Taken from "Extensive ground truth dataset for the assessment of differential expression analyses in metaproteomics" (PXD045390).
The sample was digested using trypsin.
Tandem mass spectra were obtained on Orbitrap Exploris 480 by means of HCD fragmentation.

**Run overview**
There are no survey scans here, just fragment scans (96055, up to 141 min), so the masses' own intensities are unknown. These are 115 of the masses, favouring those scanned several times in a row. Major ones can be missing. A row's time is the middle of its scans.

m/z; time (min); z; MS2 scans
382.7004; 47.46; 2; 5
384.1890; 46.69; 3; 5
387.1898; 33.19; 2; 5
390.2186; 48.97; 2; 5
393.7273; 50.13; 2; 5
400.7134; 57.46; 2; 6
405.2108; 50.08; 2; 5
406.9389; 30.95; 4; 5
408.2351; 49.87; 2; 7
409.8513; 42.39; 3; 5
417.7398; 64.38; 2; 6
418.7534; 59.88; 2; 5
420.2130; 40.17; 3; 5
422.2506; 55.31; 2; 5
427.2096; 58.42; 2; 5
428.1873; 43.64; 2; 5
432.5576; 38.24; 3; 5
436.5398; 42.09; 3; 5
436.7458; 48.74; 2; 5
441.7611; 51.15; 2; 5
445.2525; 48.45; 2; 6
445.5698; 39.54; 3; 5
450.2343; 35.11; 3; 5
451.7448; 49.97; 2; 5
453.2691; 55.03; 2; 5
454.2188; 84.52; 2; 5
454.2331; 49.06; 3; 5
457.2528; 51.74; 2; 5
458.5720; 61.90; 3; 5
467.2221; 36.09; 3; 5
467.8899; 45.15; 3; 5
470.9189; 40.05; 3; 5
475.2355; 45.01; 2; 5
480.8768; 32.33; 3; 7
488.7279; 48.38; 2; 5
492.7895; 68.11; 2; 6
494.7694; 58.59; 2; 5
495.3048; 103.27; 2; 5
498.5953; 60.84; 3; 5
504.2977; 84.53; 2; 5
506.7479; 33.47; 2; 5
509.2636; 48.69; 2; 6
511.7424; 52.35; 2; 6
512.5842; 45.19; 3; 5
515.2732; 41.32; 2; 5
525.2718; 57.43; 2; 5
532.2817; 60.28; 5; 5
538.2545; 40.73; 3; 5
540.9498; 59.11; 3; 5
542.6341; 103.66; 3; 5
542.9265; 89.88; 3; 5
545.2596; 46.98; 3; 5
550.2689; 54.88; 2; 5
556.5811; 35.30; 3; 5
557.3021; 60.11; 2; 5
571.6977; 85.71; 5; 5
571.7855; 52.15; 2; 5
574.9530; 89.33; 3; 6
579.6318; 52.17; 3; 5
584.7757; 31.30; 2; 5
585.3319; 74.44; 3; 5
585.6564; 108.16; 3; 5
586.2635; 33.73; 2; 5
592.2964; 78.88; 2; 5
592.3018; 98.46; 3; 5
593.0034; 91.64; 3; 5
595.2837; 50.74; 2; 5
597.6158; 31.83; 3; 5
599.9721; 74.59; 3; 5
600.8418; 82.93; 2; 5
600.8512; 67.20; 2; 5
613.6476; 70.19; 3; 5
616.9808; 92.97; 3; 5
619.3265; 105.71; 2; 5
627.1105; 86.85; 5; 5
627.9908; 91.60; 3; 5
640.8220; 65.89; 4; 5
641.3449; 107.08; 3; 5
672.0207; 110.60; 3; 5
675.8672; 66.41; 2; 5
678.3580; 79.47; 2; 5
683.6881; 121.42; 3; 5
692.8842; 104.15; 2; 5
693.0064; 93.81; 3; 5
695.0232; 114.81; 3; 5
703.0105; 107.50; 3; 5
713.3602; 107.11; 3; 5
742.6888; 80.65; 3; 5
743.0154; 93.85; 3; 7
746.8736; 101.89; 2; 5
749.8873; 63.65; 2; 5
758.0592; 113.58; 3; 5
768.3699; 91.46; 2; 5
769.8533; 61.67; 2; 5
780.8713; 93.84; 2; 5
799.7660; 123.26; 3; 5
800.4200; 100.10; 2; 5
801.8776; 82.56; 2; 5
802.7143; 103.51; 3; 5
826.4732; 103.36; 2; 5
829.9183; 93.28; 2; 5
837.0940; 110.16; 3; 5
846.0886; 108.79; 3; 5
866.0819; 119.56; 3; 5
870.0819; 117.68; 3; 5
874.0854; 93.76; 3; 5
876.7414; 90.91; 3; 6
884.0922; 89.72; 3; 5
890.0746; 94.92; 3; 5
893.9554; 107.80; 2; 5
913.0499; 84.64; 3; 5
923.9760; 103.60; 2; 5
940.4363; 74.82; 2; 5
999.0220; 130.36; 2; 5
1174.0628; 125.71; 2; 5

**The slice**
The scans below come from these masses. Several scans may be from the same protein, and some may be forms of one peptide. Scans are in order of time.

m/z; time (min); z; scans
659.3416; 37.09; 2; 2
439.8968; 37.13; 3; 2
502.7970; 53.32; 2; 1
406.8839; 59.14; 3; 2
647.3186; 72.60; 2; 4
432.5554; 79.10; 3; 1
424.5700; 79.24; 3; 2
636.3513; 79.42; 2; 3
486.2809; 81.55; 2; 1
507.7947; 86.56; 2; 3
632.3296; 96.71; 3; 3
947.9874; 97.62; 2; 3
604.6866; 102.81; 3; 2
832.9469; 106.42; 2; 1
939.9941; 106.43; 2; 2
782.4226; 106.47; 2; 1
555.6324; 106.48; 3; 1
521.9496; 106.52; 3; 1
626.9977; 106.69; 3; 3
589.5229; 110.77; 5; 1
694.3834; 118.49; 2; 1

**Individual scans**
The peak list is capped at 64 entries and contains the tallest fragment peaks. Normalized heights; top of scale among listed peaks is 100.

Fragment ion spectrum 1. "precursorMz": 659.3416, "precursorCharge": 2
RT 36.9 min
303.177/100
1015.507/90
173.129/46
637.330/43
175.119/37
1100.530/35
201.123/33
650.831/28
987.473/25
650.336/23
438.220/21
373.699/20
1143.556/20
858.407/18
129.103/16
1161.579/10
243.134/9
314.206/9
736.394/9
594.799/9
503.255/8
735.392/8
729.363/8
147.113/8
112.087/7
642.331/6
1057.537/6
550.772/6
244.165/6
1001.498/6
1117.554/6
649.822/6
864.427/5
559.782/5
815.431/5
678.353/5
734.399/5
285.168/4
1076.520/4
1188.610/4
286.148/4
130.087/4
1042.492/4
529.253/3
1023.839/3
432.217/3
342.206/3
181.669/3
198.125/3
Likeliest peptide: TVLEESRAEQR, 99%
Protein: 30S ribosomal protein S1 (rpsA, Q1MN58, Rhizobium johnstonii)
Explained peaks: 175.119 [y1 +R] | 303.177 [y2 +Q] | 432.217 [y3 +E] | 503.255 [y4 +A] | 373.699 [y6++ +SR] | 438.220 [y7++ +E] | 1117.554 [y9 +LE] | 201.123 [b2 +TV] | 314.206 [b3 +L] | 815.431 [b7] | 1015.507 [b9 +AE] | 1143.556 [b10 +Q] | 285.168 [y2-H2O] | 286.148 [y2-NH3] | 642.331 [y5-NH3] | 729.363 [y6-NH3] | 858.407 [y7-NH3] | 1100.530 [y9-NH3] | 550.772 [y9-NH3++] | 173.129 [a2] | 650.336 [precursor-H2O++] | 650.831 [precursor-NH3++] | 243.134 [internal LE] | 112.087 [imm R-NH3]

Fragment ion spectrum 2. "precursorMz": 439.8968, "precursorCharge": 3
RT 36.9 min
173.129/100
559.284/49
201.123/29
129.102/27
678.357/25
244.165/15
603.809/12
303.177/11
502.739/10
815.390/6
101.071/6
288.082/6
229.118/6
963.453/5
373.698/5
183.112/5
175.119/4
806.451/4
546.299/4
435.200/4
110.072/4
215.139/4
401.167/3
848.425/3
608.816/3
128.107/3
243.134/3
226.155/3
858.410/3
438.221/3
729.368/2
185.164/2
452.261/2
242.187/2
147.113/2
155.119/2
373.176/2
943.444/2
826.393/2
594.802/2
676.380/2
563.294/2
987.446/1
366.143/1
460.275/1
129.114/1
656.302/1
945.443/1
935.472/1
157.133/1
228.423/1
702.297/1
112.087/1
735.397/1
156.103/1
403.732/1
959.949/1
The same neutral mass as scan 1, in a different charge state and at about the same time. Shared peaks include that scan's b2, y1, y2, y6++ and y7++.
Likeliest peptide: TVLEESRAEQR, 99%
Protein: 30S ribosomal protein S1 (rpsA, Q1MN58, Rhizobium johnstonii)
Explained peaks: 175.119 [y1 +R] | 303.177 [y2 +Q] | 373.698 [y6++] | 438.221 [y7++ +E] | 502.739 [y8++ +E] | 559.284 [y9++ +L] | 608.816 [y10++ +V] | 201.123 [b2 +TV] | 729.368 [y6-NH3] | 858.410 [y7-NH3] | 987.446 [y8-NH3] | 183.112 [b2-H2O] | 173.129 [a2] | 215.139 [internal LE-CO] | 243.134 [internal LE] | 101.071 [imm Q] | 112.087 [imm R-NH3] | 129.114 [imm R]
Probable second peptide in the scan: LDGDIKPEAHPK/3 at m/z 440.57, with 147.113 [y1] | 229.118 [b2] | 244.165 [y2] | 401.167 [b4] | 452.261 [y4] | 678.357 [y6] | 806.451 [y7]

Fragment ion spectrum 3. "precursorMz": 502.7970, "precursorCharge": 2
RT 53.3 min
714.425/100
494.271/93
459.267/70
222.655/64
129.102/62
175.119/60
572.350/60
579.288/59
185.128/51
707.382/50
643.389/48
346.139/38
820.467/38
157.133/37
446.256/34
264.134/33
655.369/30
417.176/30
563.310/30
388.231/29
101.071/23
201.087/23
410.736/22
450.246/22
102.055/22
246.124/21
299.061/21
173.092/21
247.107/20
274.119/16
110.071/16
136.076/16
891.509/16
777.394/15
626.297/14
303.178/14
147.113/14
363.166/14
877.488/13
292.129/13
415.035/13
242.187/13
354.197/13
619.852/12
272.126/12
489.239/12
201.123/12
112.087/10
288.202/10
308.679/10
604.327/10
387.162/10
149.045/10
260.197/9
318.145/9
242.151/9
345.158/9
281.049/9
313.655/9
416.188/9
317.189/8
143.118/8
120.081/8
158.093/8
Likeliest peptide: IALKEFGAR, 99%
Protein: 30S ribosomal protein S1 (rpsA, Q1MN58, Rhizobium johnstonii)
Explained peaks: 175.119 [y1 +R] | 303.178 [y3 +GA] | 450.246 [y4 +F] | 579.288 [y5 +E] | 707.382 [y6 +K] | 354.197 [y6++] | 820.467 [y7 +L] | 410.736 [y7++] | 891.509 [y8 +A] | 446.256 [y8++] | 185.128 [b2 +IA] | 158.093 [y1-NH3] | 157.133 [a2] | 102.055 [imm E] | 112.087 [imm R-NH3] | 120.081 [imm F]

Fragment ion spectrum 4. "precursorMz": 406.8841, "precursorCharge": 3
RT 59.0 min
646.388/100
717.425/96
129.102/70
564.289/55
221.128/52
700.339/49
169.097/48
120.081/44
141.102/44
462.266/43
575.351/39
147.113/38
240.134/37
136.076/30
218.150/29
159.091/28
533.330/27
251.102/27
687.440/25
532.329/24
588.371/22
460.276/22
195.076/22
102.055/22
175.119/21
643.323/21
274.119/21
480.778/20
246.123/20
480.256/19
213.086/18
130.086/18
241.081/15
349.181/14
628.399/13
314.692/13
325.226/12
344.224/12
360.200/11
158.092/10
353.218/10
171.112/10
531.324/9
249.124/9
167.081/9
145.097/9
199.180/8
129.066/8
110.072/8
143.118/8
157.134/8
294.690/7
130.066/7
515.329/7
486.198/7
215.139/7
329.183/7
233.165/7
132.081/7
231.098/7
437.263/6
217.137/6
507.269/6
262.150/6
Likeliest peptide: EESWVKLEAK, 99%
Protein: 30S ribosomal protein S1 (rpsA, Q1MN58, Rhizobium johnstonii)
Explained peaks: 147.113 [y1 +K] | 218.150 [y2 +A] | 460.276 [y4 +LE] | 588.371 [y5 +K] | 294.690 [y5++] | 687.440 [y6 +V] | 344.224 [y6++] | 437.263 [y7++ +W] | 480.778 [y8++ +S] | 129.102 [y1-H2O] | 130.086 [y1-NH3] | 329.183 [y3-H2O] | 241.081 [b2-H2O] | 102.055 [a1] | 231.098 [a2] | 159.091 [imm W]

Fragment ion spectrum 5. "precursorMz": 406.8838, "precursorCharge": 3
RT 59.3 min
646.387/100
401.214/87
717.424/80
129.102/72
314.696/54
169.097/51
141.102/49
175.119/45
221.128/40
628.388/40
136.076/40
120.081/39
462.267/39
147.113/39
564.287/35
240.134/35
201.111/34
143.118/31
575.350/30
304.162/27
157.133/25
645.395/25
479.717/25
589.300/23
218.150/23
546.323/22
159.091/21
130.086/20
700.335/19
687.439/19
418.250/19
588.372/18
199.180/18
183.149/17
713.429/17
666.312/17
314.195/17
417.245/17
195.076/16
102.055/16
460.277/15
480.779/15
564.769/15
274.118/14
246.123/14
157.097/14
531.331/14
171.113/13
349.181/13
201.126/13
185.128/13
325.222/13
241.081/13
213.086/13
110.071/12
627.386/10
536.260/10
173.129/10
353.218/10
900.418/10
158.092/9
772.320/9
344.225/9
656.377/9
Same precursor as scan 4 and at about the same time. The peaks in common include that scan's y1, y2, y4, y5, y6, y6++ and y8++.
Likeliest peptide: EESWVKLEAK, 99%
Protein: 30S ribosomal protein S1 (rpsA, Q1MN58, Rhizobium johnstonii)
Explained peaks: 147.113 [y1 +K] | 218.150 [y2 +A] | 460.277 [y4 +LE] | 588.372 [y5 +K] | 687.439 [y6 +V] | 344.225 [y6++] | 480.779 [y8++ +SW] | 129.102 [y1-H2O] | 130.086 [y1-NH3] | 201.126 [y2-NH3] | 241.081 [b2-H2O] | 102.055 [a1] | 159.091 [imm W]

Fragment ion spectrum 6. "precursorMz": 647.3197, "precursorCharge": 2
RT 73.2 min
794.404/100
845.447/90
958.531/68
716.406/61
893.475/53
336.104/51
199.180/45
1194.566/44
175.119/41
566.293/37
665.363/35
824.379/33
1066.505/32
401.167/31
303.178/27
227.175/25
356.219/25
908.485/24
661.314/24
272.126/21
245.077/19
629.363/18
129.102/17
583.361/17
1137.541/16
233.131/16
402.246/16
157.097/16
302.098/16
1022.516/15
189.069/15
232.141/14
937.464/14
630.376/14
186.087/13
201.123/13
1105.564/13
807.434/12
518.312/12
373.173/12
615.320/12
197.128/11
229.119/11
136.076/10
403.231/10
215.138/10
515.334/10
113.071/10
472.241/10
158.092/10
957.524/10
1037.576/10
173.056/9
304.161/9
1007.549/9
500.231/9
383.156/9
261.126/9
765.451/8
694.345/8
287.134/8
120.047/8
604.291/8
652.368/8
Likeliest peptide: VGDEVEVYVER, 99%
Protein: 30S ribosomal protein S1 (rpsA, Q1MN58, Rhizobium johnstonii)
Explained peaks: 175.119 [y1 +R] | 304.161 [y2 +E] | 403.231 [y3 +V] | 566.293 [y4 +Y] | 665.363 [y5 +V] | 794.404 [y6 +E] | 893.475 [y7 +V] | 1022.516 [y8 +E] | 1137.541 [y9 +D] | 1194.566 [y10 +G] | 157.097 [b2 +VG] | 272.126 [b3 +D] | 401.167 [b4 +E] | 500.231 [b5 +V] | 158.092 [y1-NH3] | 287.134 [y2-NH3] | 383.156 [b4-H2O] | 129.102 [a2] | 373.173 [a4] | 472.241 [a5] | 302.098 [internal GDE] | 136.076 [imm Y]

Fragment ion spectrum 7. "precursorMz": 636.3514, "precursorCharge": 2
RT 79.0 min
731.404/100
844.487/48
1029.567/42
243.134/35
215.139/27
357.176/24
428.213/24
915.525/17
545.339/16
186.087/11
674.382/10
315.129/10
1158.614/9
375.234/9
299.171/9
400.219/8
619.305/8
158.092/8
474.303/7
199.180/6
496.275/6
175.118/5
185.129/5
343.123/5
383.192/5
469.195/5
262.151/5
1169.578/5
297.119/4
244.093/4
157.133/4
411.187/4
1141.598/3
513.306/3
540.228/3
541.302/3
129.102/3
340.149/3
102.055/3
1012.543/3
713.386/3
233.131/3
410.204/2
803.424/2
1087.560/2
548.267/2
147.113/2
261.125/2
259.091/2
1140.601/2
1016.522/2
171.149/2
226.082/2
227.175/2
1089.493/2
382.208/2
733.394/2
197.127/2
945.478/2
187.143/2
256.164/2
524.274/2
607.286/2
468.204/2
Likeliest peptide: IENALGEAVLSR, 99%
Protein: 30S ribosomal protein S1 (rpsA, Q1MN58, Rhizobium johnstonii)
Explained peaks: 175.118 [y1 +R] | 262.151 [y2 +S] | 375.234 [y3 +L] | 474.303 [y4 +V] | 545.339 [y5 +A] | 674.382 [y6 +E] | 731.404 [y7 +G] | 844.487 [y8 +L] | 915.525 [y9 +A] | 1029.567 [y10 +N] | 1158.614 [y11 +E] | 243.134 [b2 +IE] | 357.176 [b3 +N] | 428.213 [b4 +A] | 541.302 [b5 +L] | 158.092 [y1-NH3] | 713.386 [y7-H2O] | 1012.543 [y10-NH3] | 1140.601 [y11-H2O] | 340.149 [b3-NH3] | 410.204 [b4-H2O] | 411.187 [b4-NH3] | 524.274 [b5-NH3] | 215.139 [a2] | 400.219 [a4] | 513.306 [a5] | 157.133 [internal AL-CO] | 185.129 [internal AL] | 186.087 [internal NA] | 226.082 [internal EN-H2O] | 244.093 [internal EN] | 297.119 [internal ENA-H2O] | 299.171 [internal NAL] | 315.129 [internal ENA] | 102.055 [imm E]

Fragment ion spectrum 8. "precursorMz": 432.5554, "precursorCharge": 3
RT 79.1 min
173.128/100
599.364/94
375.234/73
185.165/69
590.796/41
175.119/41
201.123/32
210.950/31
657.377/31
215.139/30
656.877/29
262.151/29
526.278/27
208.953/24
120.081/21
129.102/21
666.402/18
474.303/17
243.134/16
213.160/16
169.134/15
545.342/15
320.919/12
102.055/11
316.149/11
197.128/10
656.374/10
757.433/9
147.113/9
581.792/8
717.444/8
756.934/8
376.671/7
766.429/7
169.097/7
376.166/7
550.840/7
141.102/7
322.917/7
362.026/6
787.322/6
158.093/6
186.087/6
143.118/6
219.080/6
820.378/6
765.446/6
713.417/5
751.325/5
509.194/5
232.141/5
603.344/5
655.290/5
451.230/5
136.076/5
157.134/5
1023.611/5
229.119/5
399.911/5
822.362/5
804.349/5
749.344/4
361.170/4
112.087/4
Compared with scan 7, the neutral mass is about 23.96 Da heavier. Shared peaks include that scan's b2, y1, y2, y3, y4 and y5.
Likeliest peptide: IENALGEAVLSR + an aluminium ion in place of three protons (+23.958 Da) (site open), 90%
Protein: 30S ribosomal protein S1 (rpsA, Q1MN58, Rhizobium johnstonii)
Explained peaks: 175.119 [y1 +R] | 262.151 [y2 +S] | 375.234 [y3 +L] | 474.303 [y4 +V] | 545.342 [y5 +A] | 243.134 [b2 +IE] | 751.325 [b7] | 822.362 [b8 +A] | 158.093 [y1-NH3] | 804.349 [b8-H2O] | 215.139 [a2] | 102.055 [imm E] | 112.087 [imm R-NH3]

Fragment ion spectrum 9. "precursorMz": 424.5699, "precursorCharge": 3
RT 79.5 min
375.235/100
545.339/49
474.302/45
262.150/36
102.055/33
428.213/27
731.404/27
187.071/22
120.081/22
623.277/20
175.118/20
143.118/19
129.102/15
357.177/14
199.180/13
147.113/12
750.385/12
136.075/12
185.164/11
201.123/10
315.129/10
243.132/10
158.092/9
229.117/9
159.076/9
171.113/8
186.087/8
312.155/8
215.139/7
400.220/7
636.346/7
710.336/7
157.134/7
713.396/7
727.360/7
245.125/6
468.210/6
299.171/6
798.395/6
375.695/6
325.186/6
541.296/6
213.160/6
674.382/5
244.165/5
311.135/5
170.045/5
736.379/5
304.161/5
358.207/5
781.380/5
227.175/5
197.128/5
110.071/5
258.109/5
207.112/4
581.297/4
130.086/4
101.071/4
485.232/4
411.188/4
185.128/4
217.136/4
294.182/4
The same neutral mass as scan 7, at another charge and at about the same time. The peaks in common include scan 7's b5, y1, y2, y3, y4, y5, y6 and y7.
Likeliest peptide: IENALGEAVLSR, 99%
Protein: 30S ribosomal protein S1 (rpsA, Q1MN58, Rhizobium johnstonii)
Explained peaks: 175.118 [y1 +R] | 262.150 [y2 +S] | 375.235 [y3 +L] | 474.302 [y4 +V] | 545.339 [y5 +A] | 674.382 [y6 +E] | 731.404 [y7 +G] | 243.132 [b2 +IE] | 357.177 [b3 +N] | 428.213 [b4 +A] | 541.296 [b5 +L] | 727.360 [b7 +GE] | 798.395 [b8 +A] | 158.092 [y1-NH3] | 245.125 [y2-NH3] | 358.207 [y3-NH3] | 713.396 [y7-H2O] | 411.188 [b4-NH3] | 581.297 [b6-NH3] | 710.336 [b7-NH3] | 215.139 [a2] | 400.220 [a4] | 636.346 [precursor++] | 143.118 [internal LG-CO] | 157.134 [internal AL-CO] | 159.076 [internal GE-CO] | 171.113 [internal LG] | 185.128 [internal AL] | 185.164 [internal VL-CO] | 186.087 [internal NA] | 187.071 [internal GE] | 201.123 [internal LS] | 213.160 [internal VL] | 258.109 [internal GEA] | 299.171 [internal NAL] | 315.129 [internal ENA] | 102.055 [imm E]

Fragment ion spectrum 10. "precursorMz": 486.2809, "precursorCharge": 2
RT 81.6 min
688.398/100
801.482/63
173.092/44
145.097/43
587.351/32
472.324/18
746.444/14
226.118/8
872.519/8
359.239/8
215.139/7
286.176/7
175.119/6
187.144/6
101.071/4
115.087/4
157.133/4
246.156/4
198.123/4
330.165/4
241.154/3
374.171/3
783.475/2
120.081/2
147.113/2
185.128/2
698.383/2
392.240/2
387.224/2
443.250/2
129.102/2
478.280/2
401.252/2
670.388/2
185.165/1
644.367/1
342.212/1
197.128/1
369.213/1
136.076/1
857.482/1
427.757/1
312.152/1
Likeliest peptide: no peptide assigned

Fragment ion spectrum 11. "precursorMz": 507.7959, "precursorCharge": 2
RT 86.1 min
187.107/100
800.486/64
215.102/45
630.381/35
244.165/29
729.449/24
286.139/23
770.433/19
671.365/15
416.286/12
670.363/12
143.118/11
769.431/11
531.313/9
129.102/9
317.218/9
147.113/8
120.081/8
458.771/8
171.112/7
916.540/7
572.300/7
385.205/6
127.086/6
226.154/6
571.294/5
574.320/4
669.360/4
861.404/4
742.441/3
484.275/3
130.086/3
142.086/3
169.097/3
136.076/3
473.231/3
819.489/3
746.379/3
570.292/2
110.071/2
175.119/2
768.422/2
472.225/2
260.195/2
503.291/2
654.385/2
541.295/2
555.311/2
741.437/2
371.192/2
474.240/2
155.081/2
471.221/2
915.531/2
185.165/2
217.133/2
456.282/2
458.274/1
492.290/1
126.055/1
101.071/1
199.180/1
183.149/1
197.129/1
Likeliest peptide: DVAVVDVGLK, 99%
Protein: 30S ribosomal protein S1 (rpsA, Q1MN58, Rhizobium johnstonii)
Explained peaks: 147.113 [y1 +K] | 260.195 [y2 +L] | 317.218 [y3 +G] | 416.286 [y4 +V] | 531.313 [y5 +D] | 630.381 [y6 +V] | 729.449 [y7 +V] | 800.486 [y8 +A] | 215.102 [b2 +DV] | 286.139 [b3 +A] | 385.205 [b4 +V] | 484.275 [b5 +V] | 129.102 [y1-H2O] | 130.086 [y1-NH3] | 187.107 [a2] | 456.282 [a5] | 143.118 [internal VA-CO] | 171.112 [internal VA] | 371.192 [internal VDVG]

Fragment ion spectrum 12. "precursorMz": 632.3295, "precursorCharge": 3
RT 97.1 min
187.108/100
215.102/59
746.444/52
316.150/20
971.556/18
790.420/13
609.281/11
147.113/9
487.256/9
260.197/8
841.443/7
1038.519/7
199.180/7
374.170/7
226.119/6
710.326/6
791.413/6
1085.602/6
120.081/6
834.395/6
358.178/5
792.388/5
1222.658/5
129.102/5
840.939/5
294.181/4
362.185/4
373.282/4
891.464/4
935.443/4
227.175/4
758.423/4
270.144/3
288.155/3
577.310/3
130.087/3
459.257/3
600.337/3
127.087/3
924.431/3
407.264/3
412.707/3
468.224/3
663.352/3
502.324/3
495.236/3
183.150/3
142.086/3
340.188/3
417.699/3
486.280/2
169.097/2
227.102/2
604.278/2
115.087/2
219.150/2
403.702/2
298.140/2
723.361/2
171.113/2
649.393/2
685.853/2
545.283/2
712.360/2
Likeliest peptide: DVTPLM[Oxidation]HNPQPFEILK, 99%
Protein: 30S ribosomal protein S1 (rpsA, Q1MN58, Rhizobium johnstonii)
Explained peaks: 147.113 [y1 +K] | 260.197 [y2 +L] | 373.282 [y3 +I] | 502.324 [y4 +E] | 649.393 [y5 +F] | 746.444 [y6 +P] | 971.556 [y8 +PQ] | 486.280 [y8++] | 1085.602 [y9 +N] | 1222.658 [y10 +H] | 790.420 [y13++ +PLM[Oxidation]] | 840.939 [y14++ +T] | 215.102 [b2 +DV] | 316.150 [b3 +T] | 924.431 [b8] | 129.102 [y1-H2O] | 130.087 [y1-NH3] | 758.423 [y13-CH4SO++] | 298.140 [b3-H2O] | 187.108 [a2] | 288.155 [a3] | 199.180 [internal IL-CO] | 226.119 [internal PQ] | 227.175 [internal IL] | 358.178 [internal PLM[Oxidation]] | 374.170 [internal PFE] | 487.256 [internal PFEI] | 495.236 [internal PLM[Oxidation]H] | 600.337 [internal PFEIL] | 609.281 [internal PLM[Oxidation]HN] | 120.081 [imm F] | 841.443 [y14++ isotope]

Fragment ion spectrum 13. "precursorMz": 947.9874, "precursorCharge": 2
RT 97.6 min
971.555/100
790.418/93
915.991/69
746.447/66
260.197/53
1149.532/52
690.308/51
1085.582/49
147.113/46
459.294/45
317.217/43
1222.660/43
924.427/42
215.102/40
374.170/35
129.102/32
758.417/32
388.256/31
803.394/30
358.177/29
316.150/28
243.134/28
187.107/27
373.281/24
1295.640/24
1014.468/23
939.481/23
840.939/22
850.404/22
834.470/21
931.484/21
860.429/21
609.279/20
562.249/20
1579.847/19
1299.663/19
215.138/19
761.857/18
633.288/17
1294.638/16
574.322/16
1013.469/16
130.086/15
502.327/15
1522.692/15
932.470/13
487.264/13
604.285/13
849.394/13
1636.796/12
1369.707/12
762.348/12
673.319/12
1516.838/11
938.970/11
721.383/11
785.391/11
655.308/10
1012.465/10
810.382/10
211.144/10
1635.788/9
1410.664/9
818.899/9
The same neutral mass as scan 12, in a different charge state and at about the same time. Recurring here: that scan's y3, y4, y6, y8, y9, y10, y13++ and y14++.
Likeliest peptide: DVTPLM[Oxidation]HNPQPFEILK, 99%
Protein: 30S ribosomal protein S1 (rpsA, Q1MN58, Rhizobium johnstonii)
Explained peaks: 147.113 [y1 +K] | 260.197 [y2 +L] | 373.281 [y3 +I] | 502.327 [y4 +E] | 746.447 [y6 +PF] | 971.555 [y8 +PQ] | 1085.582 [y9 +N] | 1222.660 [y10 +H] | 1369.707 [y11 +M[Oxidation]] | 1579.847 [y13 +PL] | 790.418 [y13++] | 840.939 [y14++ +T] | 215.102 [b2 +DV] | 316.150 [b3 +T] | 673.319 [b6 +PLM[Oxidation]] | 810.382 [b7 +H] | 924.427 [b8 +N] | 1149.532 [b10 +PQ] | 1522.692 [b13 +PFE] | 761.857 [b13++] | 1635.788 [b14 +I] | 129.102 [y1-H2O] | 130.086 [y1-NH3] | 758.417 [y13-CH4SO++] | 655.308 [b6-H2O] | 860.429 [b8-CH4SO] | 187.107 [a2] | 915.991 [precursor-CH4SO++] | 938.970 [precursor-H2O++] | 939.481 [precursor-NH3++] | 211.144 [internal PL] | 215.138 [internal EI-CO] | 243.134 [internal EI] | 358.177 [internal PLM[Oxidation]] | 374.170 [internal PFE] | 609.279 [internal PLM[Oxidation]HN] | 1636.796 [b14 isotope]

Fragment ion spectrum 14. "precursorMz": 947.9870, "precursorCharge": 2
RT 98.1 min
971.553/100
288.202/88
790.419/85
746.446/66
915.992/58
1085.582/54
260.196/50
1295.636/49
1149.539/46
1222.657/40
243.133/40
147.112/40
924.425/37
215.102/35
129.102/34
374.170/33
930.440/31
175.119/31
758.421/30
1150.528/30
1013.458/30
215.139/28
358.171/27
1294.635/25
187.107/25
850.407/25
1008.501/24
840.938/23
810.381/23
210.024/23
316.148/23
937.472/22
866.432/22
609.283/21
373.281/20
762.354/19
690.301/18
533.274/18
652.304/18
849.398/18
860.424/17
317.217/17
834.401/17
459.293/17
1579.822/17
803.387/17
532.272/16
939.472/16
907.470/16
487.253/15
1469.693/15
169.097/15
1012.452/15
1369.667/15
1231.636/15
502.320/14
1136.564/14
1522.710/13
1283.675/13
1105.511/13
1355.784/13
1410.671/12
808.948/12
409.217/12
The same precursor as scan 13 and at about the same time. The peaks in common include that scan's y4, y6, y8, y9, y10, y13, y13++ and y14++.
Likeliest peptide: DVTPLM[Oxidation]HNPQPFEILK, 99%
Protein: 30S ribosomal protein S1 (rpsA, Q1MN58, Rhizobium johnstonii)
Explained peaks: 147.112 [y1 +K] | 260.196 [y2 +L] | 373.281 [y3 +I] | 502.320 [y4 +E] | 746.446 [y6 +PF] | 971.553 [y8 +PQ] | 1085.582 [y9 +N] | 1222.657 [y10 +H] | 1369.667 [y11 +M[Oxidation]] | 1579.822 [y13 +PL] | 790.419 [y13++] | 840.938 [y14++ +T] | 215.102 [b2 +DV] | 316.148 [b3 +T] | 810.381 [b7] | 924.425 [b8 +N] | 1149.539 [b10 +PQ] | 1522.710 [b13 +PFE] | 129.102 [y1-H2O] | 758.421 [y13-CH4SO++] | 860.424 [b8-CH4SO] | 866.432 [b15-NH3++] | 187.107 [a2] | 915.992 [precursor-CH4SO++] | 939.472 [precursor-NH3++] | 215.139 [internal EI-CO] | 243.133 [internal EI] | 374.170 [internal PFE] | 487.253 [internal PFEI] | 609.283 [internal PLM[Oxidation]HN]

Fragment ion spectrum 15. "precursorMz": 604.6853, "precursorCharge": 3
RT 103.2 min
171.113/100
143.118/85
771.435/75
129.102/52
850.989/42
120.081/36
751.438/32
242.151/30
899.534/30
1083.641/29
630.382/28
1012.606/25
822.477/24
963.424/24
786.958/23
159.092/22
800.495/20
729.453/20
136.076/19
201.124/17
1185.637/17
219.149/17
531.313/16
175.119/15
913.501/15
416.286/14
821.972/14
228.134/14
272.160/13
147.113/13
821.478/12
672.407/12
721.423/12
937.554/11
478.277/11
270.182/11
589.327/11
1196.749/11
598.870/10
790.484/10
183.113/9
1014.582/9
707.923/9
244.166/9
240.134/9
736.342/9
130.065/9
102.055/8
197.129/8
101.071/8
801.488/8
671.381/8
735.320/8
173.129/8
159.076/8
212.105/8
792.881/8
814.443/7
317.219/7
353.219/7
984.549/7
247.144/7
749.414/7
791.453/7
Against scan 11, the neutral mass is about 797.46 Da heavier. Recurring here: scan 11's y1, y3, y4, y5, y6, y7 and y8.
Likeliest peptide: GIVTGIEKDVAVVDVGLK, 99%
Protein: 30S ribosomal protein S1 (rpsA, Q1MN58, Rhizobium johnstonii)
Explained peaks: 147.113 [y1 +K] | 317.219 [y3 +GL] | 416.286 [y4 +V] | 531.313 [y5 +D] | 630.382 [y6 +V] | 729.453 [y7 +V] | 800.495 [y8 +A] | 1014.582 [y10 +DV] | 721.423 [y14++] | 821.478 [y16++ +VT] | 171.113 [b2 +GI] | 270.182 [b3 +V] | 913.501 [b9] | 129.102 [y1-H2O] | 353.219 [b4-H2O] | 143.118 [a2] | 272.160 [internal TGI] | 102.055 [imm E] | 821.972 [y16++ isotope] | 822.477 [y16++ 2nd isotope]

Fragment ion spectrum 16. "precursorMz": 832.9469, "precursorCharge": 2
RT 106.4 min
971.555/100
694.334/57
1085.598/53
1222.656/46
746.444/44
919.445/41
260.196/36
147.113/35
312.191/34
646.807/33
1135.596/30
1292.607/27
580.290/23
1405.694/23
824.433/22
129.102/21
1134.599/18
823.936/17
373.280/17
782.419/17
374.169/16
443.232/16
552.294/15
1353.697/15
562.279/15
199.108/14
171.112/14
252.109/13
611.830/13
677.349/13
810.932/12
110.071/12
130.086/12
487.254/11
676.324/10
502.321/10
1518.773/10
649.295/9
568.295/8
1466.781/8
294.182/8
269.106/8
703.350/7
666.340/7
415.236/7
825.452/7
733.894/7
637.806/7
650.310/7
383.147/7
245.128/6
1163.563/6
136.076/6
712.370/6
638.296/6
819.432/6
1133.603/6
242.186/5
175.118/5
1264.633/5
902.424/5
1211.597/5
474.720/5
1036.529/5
Relative to scan 14, the neutral mass is about 230.08 Da lighter. Shared peaks include that scan's y1, y2, y3, y4, y6, y8, y9 and y10. Moved by the same mass: scan 14's b7 to 580.290 (b5 here), b8 to 694.334 (b6 here), b10 to 919.445 (b8 here), b13 to 1292.607 (b11 here).
Likeliest peptide: TPLMHNPQPFEILK, 99%
Protein: 30S ribosomal protein S1 (rpsA, Q1MN58, Rhizobium johnstonii)
Explained peaks: 147.113 [y1 +K] | 260.196 [y2 +L] | 373.280 [y3 +I] | 502.321 [y4 +E] | 746.444 [y6 +PF] | 971.555 [y8 +PQ] | 1085.598 [y9 +N] | 1222.656 [y10 +H] | 611.830 [y10++] | 1353.697 [y11 +M] | 677.349 [y11++] | 1466.781 [y12 +L] | 733.894 [y12++] | 782.419 [y13++ +P] | 199.108 [b2 +TP] | 312.191 [b3 +L] | 443.232 [b4 +M] | 580.290 [b5 +H] | 694.334 [b6 +N] | 919.445 [b8 +PQ] | 1163.563 [b10 +PF] | 1292.607 [b11 +E] | 646.807 [b11++] | 1405.694 [b12 +I] | 703.350 [b12++] | 1518.773 [b13 +L] | 129.102 [y1-H2O] | 130.086 [y1-NH3] | 242.186 [y2-H2O] | 294.182 [b3-H2O] | 562.279 [b5-H2O] | 676.324 [b6-H2O] | 902.424 [b8-NH3] | 637.806 [b11-H2O++] | 638.296 [b11-NH3++] | 171.112 [a2] | 415.236 [a4] | 552.294 [a5] | 666.340 [a6] | 823.936 [precursor-H2O++] | 824.433 [precursor-NH3++] | 245.128 [internal PF] | 252.109 [internal HN] | 269.106 [internal MH] | 374.169 [internal PFE] | 383.147 [internal MHN] | 487.254 [internal PFEI] | 712.370 [internal PQPFEI] | 110.071 [imm H]

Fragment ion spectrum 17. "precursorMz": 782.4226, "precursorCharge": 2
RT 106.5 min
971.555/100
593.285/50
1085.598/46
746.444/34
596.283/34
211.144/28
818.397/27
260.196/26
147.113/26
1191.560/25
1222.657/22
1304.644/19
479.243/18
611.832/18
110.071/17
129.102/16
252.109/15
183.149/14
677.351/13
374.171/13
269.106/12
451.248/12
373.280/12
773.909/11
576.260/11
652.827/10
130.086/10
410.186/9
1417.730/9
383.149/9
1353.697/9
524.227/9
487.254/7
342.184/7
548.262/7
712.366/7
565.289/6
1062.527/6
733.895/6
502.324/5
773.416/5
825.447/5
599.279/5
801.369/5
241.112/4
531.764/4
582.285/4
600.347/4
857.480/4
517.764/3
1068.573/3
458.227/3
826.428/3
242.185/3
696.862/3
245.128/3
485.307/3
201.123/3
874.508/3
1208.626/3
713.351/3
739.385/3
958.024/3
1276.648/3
Compared with scan 16, the neutral mass is about 101.05 Da lighter. The peaks in common include that scan's y6, y8, y9, y10, y10++, y11, y11++ and y12++. Shifted by that mass: scan 16's b3 to 211.144 (b2 here), b4 to 342.184 (b3 here), b5 to 479.243 (b4 here), b6 to 593.285 (b5 here), b8 to 818.397 (b7 here).
Likeliest peptide: PLMHNPQPFEILK, 99%
Protein: 30S ribosomal protein S1 (rpsA, Q1MN58, Rhizobium johnstonii)
Explained peaks: 147.113 [y1 +K] | 260.196 [y2 +L] | 373.280 [y3 +I] | 502.324 [y4 +E] | 746.444 [y6 +PF] | 874.508 [y7 +Q] | 971.555 [y8 +P] | 1085.598 [y9 +N] | 1222.657 [y10 +H] | 611.832 [y10++] | 1353.697 [y11 +M] | 677.351 [y11++] | 733.895 [y12++ +L] | 211.144 [b2 +PL] | 342.184 [b3 +M] | 479.243 [b4 +H] | 593.285 [b5 +N] | 818.397 [b7 +PQ] | 458.227 [b8++ +P] | 1062.527 [b9 +F] | 531.764 [b9++] | 1191.560 [b10 +E] | 596.283 [b10++] | 1304.644 [b11 +I] | 652.827 [b11++] | 1417.730 [b12 +L] | 129.102 [y1-H2O] | 130.086 [y1-NH3] | 242.185 [y2-H2O] | 857.480 [y7-NH3] | 1068.573 [y9-NH3] | 576.260 [b5-NH3] | 801.369 [b7-NH3] | 183.149 [a2] | 451.248 [a4] | 565.289 [a5] | 1276.648 [a11] | 773.416 [precursor-H2O++] | 773.909 [precursor-NH3++] | 241.112 [internal MH-CO] | 245.128 [internal PF] | 252.109 [internal HN] | 269.106 [internal MH] | 374.171 [internal PFE] | 383.149 [internal MHN] | 487.254 [internal PFEI] | 599.279 [internal PQPFE] | 712.366 [internal PQPFEI] | 110.071 [imm H]

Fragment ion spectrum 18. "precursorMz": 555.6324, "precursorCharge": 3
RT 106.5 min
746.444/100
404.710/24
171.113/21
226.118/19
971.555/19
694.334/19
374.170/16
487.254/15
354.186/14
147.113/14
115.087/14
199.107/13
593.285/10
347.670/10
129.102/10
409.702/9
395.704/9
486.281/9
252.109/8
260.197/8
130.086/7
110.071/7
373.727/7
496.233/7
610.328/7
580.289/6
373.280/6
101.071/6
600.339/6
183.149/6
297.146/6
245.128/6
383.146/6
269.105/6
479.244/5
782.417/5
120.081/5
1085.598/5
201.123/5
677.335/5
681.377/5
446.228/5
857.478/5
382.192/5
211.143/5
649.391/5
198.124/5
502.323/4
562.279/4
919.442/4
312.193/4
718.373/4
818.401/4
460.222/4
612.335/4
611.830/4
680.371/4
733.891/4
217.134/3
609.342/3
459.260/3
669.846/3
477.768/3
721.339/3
Same neutral mass as scan 16, in a different charge state and at about the same time. Shared peaks include that scan's y3, y4, y6, y8, y9, y10++, y12++ and y13++.
Likeliest peptide: TPLMHNPQPFEILK, 99%
Protein: 30S ribosomal protein S1 (rpsA, Q1MN58, Rhizobium johnstonii)
Explained peaks: 147.113 [y1 +K] | 260.197 [y2 +L] | 373.280 [y3 +I] | 502.323 [y4 +E] | 649.391 [y5 +F] | 746.444 [y6 +P] | 373.727 [y6++] | 971.555 [y8 +PQ] | 486.281 [y8++] | 1085.598 [y9 +N] | 611.830 [y10++ +H] | 733.891 [y12++ +LM] | 782.417 [y13++ +P] | 199.107 [b2 +TP] | 312.193 [b3 +L] | 580.289 [b5 +MH] | 694.334 [b6 +N] | 347.670 [b6++] | 919.442 [b8 +PQ] | 460.222 [b8++] | 129.102 [y1-H2O] | 130.086 [y1-NH3] | 857.478 [y7-NH3] | 477.768 [y8-NH3++] | 562.279 [b5-H2O] | 171.113 [a2] | 183.149 [internal PL-CO] | 198.124 [internal PQ-CO] | 211.143 [internal PL] | 217.134 [internal PF-CO] | 226.118 [internal PQ] | 245.128 [internal PF] | 252.109 [internal HN] | 269.105 [internal MH] | 374.170 [internal PFE] | 382.192 [internal LMH] | 383.146 [internal MHN] | 479.244 [internal PLMH] | 487.254 [internal PFEI] | 496.233 [internal LMHN] | 593.285 [internal PLMHN] | 600.339 [internal PFEIL] | 101.071 [imm Q] | 110.071 [imm H] | 120.081 [imm F] | 612.335 [y10++ isotope]

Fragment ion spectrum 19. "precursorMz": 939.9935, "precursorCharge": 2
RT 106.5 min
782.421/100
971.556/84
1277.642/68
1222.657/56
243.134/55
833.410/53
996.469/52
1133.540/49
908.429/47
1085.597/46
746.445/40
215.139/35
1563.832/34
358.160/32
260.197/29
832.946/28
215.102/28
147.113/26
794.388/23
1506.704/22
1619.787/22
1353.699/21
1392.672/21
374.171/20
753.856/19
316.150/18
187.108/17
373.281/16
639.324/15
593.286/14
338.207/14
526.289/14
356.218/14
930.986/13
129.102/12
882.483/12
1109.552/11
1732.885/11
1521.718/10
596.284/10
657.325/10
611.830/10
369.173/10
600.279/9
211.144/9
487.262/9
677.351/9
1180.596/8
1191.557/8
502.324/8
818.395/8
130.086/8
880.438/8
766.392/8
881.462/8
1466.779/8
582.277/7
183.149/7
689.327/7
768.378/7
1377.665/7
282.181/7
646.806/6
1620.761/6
Compared with scan 14, this peptide measures about 15.99 Da lighter. Shared peaks include that scan's y1, y2, y3, y4, y6, y8, y9 and y10. Moved by the same mass: that scan's b7 to 794.388, b8 to 908.429, b10 to 1133.540, b13 to 1506.704, y11 to 1353.699.
Likeliest peptide: DVTPLMHNPQPFEILK, 99%
Protein: 30S ribosomal protein S1 (rpsA, Q1MN58, Rhizobium johnstonii)
Explained peaks: 147.113 [y1 +K] | 260.197 [y2 +L] | 373.281 [y3 +I] | 502.324 [y4 +E] | 746.445 [y6 +PF] | 971.556 [y8 +PQ] | 1085.597 [y9 +N] | 1222.657 [y10 +H] | 611.830 [y10++] | 1353.699 [y11 +M] | 677.351 [y11++] | 1466.779 [y12 +L] | 1563.832 [y13 +P] | 782.421 [y13++] | 832.946 [y14++ +T] | 882.483 [y15++ +V] | 215.102 [b2 +DV] | 316.150 [b3 +T] | 526.289 [b5 +PL] | 657.325 [b6 +M] | 794.388 [b7 +H] | 908.429 [b8 +N] | 1133.540 [b10 +PQ] | 1377.665 [b12 +PF] | 1506.704 [b13 +E] | 753.856 [b13++] | 1619.787 [b14 +I] | 1732.885 [b15 +L] | 129.102 [y1-H2O] | 130.086 [y1-NH3] | 187.108 [a2] | 766.392 [a7] | 880.438 [a8] | 930.986 [precursor-H2O++] | 183.149 [internal PL-CO] | 211.144 [internal PL] | 374.171 [internal PFE] | 593.286 [internal PLMHN]
Probable second peptide in the scan: EILEDPAIYPTEEVMK/2 at m/z 938.97, with 243.134 [b2] | 356.218 [b3] | 768.378 [b7] | 833.410 [y7] | 881.462 [b8] | 996.469 [y8] | 1109.552 [y9] | 1180.596 [y10] | 1277.642 [y11] | 1392.672 [y12] | 1521.718 [y13]

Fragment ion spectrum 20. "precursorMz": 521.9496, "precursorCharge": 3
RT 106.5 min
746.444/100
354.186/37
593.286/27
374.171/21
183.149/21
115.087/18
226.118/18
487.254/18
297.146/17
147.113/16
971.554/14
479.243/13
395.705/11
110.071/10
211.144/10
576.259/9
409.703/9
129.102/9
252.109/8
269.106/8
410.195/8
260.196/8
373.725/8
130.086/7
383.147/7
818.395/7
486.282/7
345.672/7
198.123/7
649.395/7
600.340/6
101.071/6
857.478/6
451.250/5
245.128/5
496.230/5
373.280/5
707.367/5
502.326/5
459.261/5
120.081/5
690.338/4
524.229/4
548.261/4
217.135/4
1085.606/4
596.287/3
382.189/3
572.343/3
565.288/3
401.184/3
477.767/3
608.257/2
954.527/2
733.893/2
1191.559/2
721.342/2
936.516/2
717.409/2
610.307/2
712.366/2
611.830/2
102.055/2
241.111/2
Same neutral mass as scan 17, in a different charge state and at about the same time. The peaks in common include that scan's y2, y3, y4, y6, y8, y9, y10++ and y12++.
Likeliest peptide: PLMHNPQPFEILK, 99%
Protein: 30S ribosomal protein S1 (rpsA, Q1MN58, Rhizobium johnstonii)
Explained peaks: 147.113 [y1 +K] | 260.196 [y2 +L] | 373.280 [y3 +I] | 502.326 [y4 +E] | 649.395 [y5 +F] | 746.444 [y6 +P] | 373.725 [y6++] | 971.554 [y8 +PQ] | 486.282 [y8++] | 1085.606 [y9 +N] | 611.830 [y10++ +H] | 733.893 [y12++ +LM] | 211.144 [b2 +PL] | 479.243 [b4 +MH] | 593.286 [b5 +N] | 297.146 [b5++] | 690.338 [b6 +P] | 345.672 [b6++] | 818.395 [b7 +Q] | 409.703 [b7++] | 1191.559 [b10 +PFE] | 596.287 [b10++] | 129.102 [y1-H2O] | 130.086 [y1-NH3] | 857.478 [y7-NH3] | 954.527 [y8-NH3] | 477.767 [y8-NH3++] | 576.259 [b5-NH3] | 401.184 [b7-NH3++] | 183.149 [a2] | 451.250 [a4] | 565.288 [a5] | 198.123 [internal PQ-CO] | 217.135 [internal PF-CO] | 226.118 [internal PQ] | 241.111 [internal MH-CO] | 245.128 [internal PF] | 252.109 [internal HN] | 269.106 [internal MH] | 374.171 [internal PFE] | 382.189 [internal LMH] | 383.147 [internal MHN] | 487.254 [internal PFEI] | 496.230 [internal LMHN] | 600.340 [internal PFEIL] | 712.366 [internal PQPFEI] | 101.071 [imm Q] | 102.055 [imm E] | 110.071 [imm H] | 120.081 [imm F]

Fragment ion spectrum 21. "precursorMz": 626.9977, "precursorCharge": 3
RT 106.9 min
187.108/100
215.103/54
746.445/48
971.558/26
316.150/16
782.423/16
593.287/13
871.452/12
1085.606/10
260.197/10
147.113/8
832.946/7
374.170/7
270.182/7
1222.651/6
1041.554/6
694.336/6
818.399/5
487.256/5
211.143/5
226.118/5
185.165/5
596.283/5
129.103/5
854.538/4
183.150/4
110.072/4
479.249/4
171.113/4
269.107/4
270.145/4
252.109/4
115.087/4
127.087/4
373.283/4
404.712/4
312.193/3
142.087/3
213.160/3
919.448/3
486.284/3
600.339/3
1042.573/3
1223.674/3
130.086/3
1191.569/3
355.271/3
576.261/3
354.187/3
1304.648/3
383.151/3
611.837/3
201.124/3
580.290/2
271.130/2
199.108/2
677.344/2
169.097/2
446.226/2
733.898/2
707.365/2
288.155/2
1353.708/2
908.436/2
Same neutral mass as scan 19, in a different charge state and at about the same time. Recurring here: scan 19's y6, y8, y9, y10, y10++, y11, y13++ and y14++.
Likeliest peptide: DVTPLMHNPQPFEILK, 99%
Protein: 30S ribosomal protein S1 (rpsA, Q1MN58, Rhizobium johnstonii)
Explained peaks: 147.113 [y1 +K] | 260.197 [y2 +L] | 373.283 [y3 +I] | 746.445 [y6 +PFE] | 971.558 [y8 +PQ] | 486.284 [y8++] | 1085.606 [y9 +N] | 1222.651 [y10 +H] | 611.837 [y10++] | 1353.708 [y11 +M] | 733.898 [y12++ +L] | 782.423 [y13++ +P] | 832.946 [y14++ +T] | 215.103 [b2 +DV] | 316.150 [b3 +T] | 908.436 [b8] | 129.103 [y1-H2O] | 130.086 [y1-NH3] | 355.271 [y3-H2O] | 187.108 [a2] | 288.155 [a3] | 171.113 [internal TP-CO] | 183.150 [internal PL-CO] | 199.108 [internal TP] | 201.124 [internal VT] | 211.143 [internal PL] | 226.118 [internal PQ] | 252.109 [internal HN] | 269.107 [internal MH] | 312.193 [internal TPL] | 374.170 [internal PFE] | 383.151 [internal MHN] | 487.256 [internal PFEI] | 593.287 [internal PLMHN] | 600.339 [internal PFEIL] | 110.072 [imm H]

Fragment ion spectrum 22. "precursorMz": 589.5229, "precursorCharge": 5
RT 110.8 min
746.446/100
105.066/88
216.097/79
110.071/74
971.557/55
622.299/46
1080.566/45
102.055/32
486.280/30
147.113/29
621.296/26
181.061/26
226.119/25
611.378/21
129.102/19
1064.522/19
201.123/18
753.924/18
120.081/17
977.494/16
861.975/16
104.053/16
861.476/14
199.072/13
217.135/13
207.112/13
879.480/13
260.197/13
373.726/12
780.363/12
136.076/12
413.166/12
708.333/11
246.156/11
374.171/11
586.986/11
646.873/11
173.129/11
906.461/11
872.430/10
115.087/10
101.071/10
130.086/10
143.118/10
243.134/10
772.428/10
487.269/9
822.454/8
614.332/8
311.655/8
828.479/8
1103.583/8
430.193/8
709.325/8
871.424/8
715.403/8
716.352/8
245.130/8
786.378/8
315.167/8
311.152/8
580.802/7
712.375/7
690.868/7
Relative to scan 19, the neutral mass is about 1064.61 Da heavier. Shared peaks include that scan's y1, y2, y6 and y8.
Likeliest peptide: SQVDIRPIRDVTPLMHNPQPFEILK, 90%
Protein: 30S ribosomal protein S1 (rpsA, Q1MN58, Rhizobium johnstonii)
Explained peaks: 147.113 [y1 +K] | 260.197 [y2 +L] | 746.446 [y6] | 373.726 [y6++] | 971.557 [y8 +PQ] | 486.280 [y8++] | 216.097 [b2 +SQ] | 315.167 [b3 +V] | 430.193 [b4 +D] | 861.476 [b15++] | 129.102 [y1-H2O] | 130.086 [y1-NH3] | 199.072 [b2-NH3] | 413.166 [b4-NH3] | 374.171 [internal PFE] | 101.071 [imm Q] | 102.055 [imm E] | 104.053 [imm M] | 110.071 [imm H] | 120.081 [imm F] | 861.975 [b15++ isotope]

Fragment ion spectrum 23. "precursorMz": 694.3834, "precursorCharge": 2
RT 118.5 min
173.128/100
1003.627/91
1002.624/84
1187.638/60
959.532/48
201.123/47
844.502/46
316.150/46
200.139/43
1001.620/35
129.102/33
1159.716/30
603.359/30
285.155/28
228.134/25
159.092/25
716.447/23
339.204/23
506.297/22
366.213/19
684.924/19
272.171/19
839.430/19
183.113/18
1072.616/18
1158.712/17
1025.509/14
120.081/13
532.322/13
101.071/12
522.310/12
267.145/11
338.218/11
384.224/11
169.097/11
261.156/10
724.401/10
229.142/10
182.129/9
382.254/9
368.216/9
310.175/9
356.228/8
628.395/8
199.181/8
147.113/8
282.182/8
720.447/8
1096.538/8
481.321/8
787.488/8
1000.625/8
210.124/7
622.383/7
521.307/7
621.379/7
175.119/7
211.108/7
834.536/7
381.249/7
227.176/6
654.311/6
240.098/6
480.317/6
Likeliest peptide: TVDLDGAIAFLPR, 99%
Protein: 30S ribosomal protein S1 (rpsA, Q1MN58, Rhizobium johnstonii)
Explained peaks: 175.119 [y1 +R] | 272.171 [y2 +P] | 532.322 [y4 +FL] | 603.359 [y5 +A] | 716.447 [y6 +I] | 787.488 [y7 +A] | 844.502 [y8 +G] | 959.532 [y9 +D] | 1072.616 [y10 +L] | 1187.638 [y11 +D] | 201.123 [b2 +TV] | 316.150 [b3 +D] | 183.113 [b2-H2O] | 654.311 [b7-H2O] | 173.128 [a2] | 120.081 [imm F]

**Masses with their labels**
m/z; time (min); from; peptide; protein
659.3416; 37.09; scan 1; TVLEESRAEQR; rpsA
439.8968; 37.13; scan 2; TVLEESRAEQR; rpsA
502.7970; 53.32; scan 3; IALKEFGAR; rpsA
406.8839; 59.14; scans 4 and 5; EESWVKLEAK; rpsA
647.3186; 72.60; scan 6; VGDEVEVYVER; rpsA
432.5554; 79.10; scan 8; IENALGEAVLSR, carrying an aluminium ion in place of three protons (+23.958 Da) at an undetermined site; rpsA
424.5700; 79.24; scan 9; IENALGEAVLSR; rpsA
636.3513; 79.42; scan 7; IENALGEAVLSR; rpsA
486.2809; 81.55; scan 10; unknown; -
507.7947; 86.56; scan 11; DVAVVDVGLK; rpsA
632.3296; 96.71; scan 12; DVTPLM[Oxidation]HNPQPFEILK; rpsA
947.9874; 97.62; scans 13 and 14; DVTPLM[Oxidation]HNPQPFEILK; rpsA
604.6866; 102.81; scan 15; GIVTGIEKDVAVVDVGLK; rpsA
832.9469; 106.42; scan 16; TPLMHNPQPFEILK; rpsA
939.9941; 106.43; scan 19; DVTPLMHNPQPFEILK; rpsA
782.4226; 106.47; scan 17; PLMHNPQPFEILK; rpsA
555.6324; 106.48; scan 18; TPLMHNPQPFEILK; rpsA
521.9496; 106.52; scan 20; PLMHNPQPFEILK; rpsA
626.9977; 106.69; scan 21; DVTPLMHNPQPFEILK; rpsA
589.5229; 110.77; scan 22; SQVDIRPIRDVTPLMHNPQPFEILK; rpsA
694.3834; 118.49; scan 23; TVDLDGAIAFLPR; rpsA

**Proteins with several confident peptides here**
- Scans 1, 2, 3, 4, 5, 6, 7, 8, 9, 11, 12, 13, 14, 15, 16, 17, 18, 19, 20, 21, 22 and 23: 12 peptides of 30S ribosomal protein S1 (rpsA, Q1MN58, Rhizobium johnstonii). These scans cover residues 32-49, 54-62, 70-92, 98-107, 127-164 and 178-188 of its 567 residues.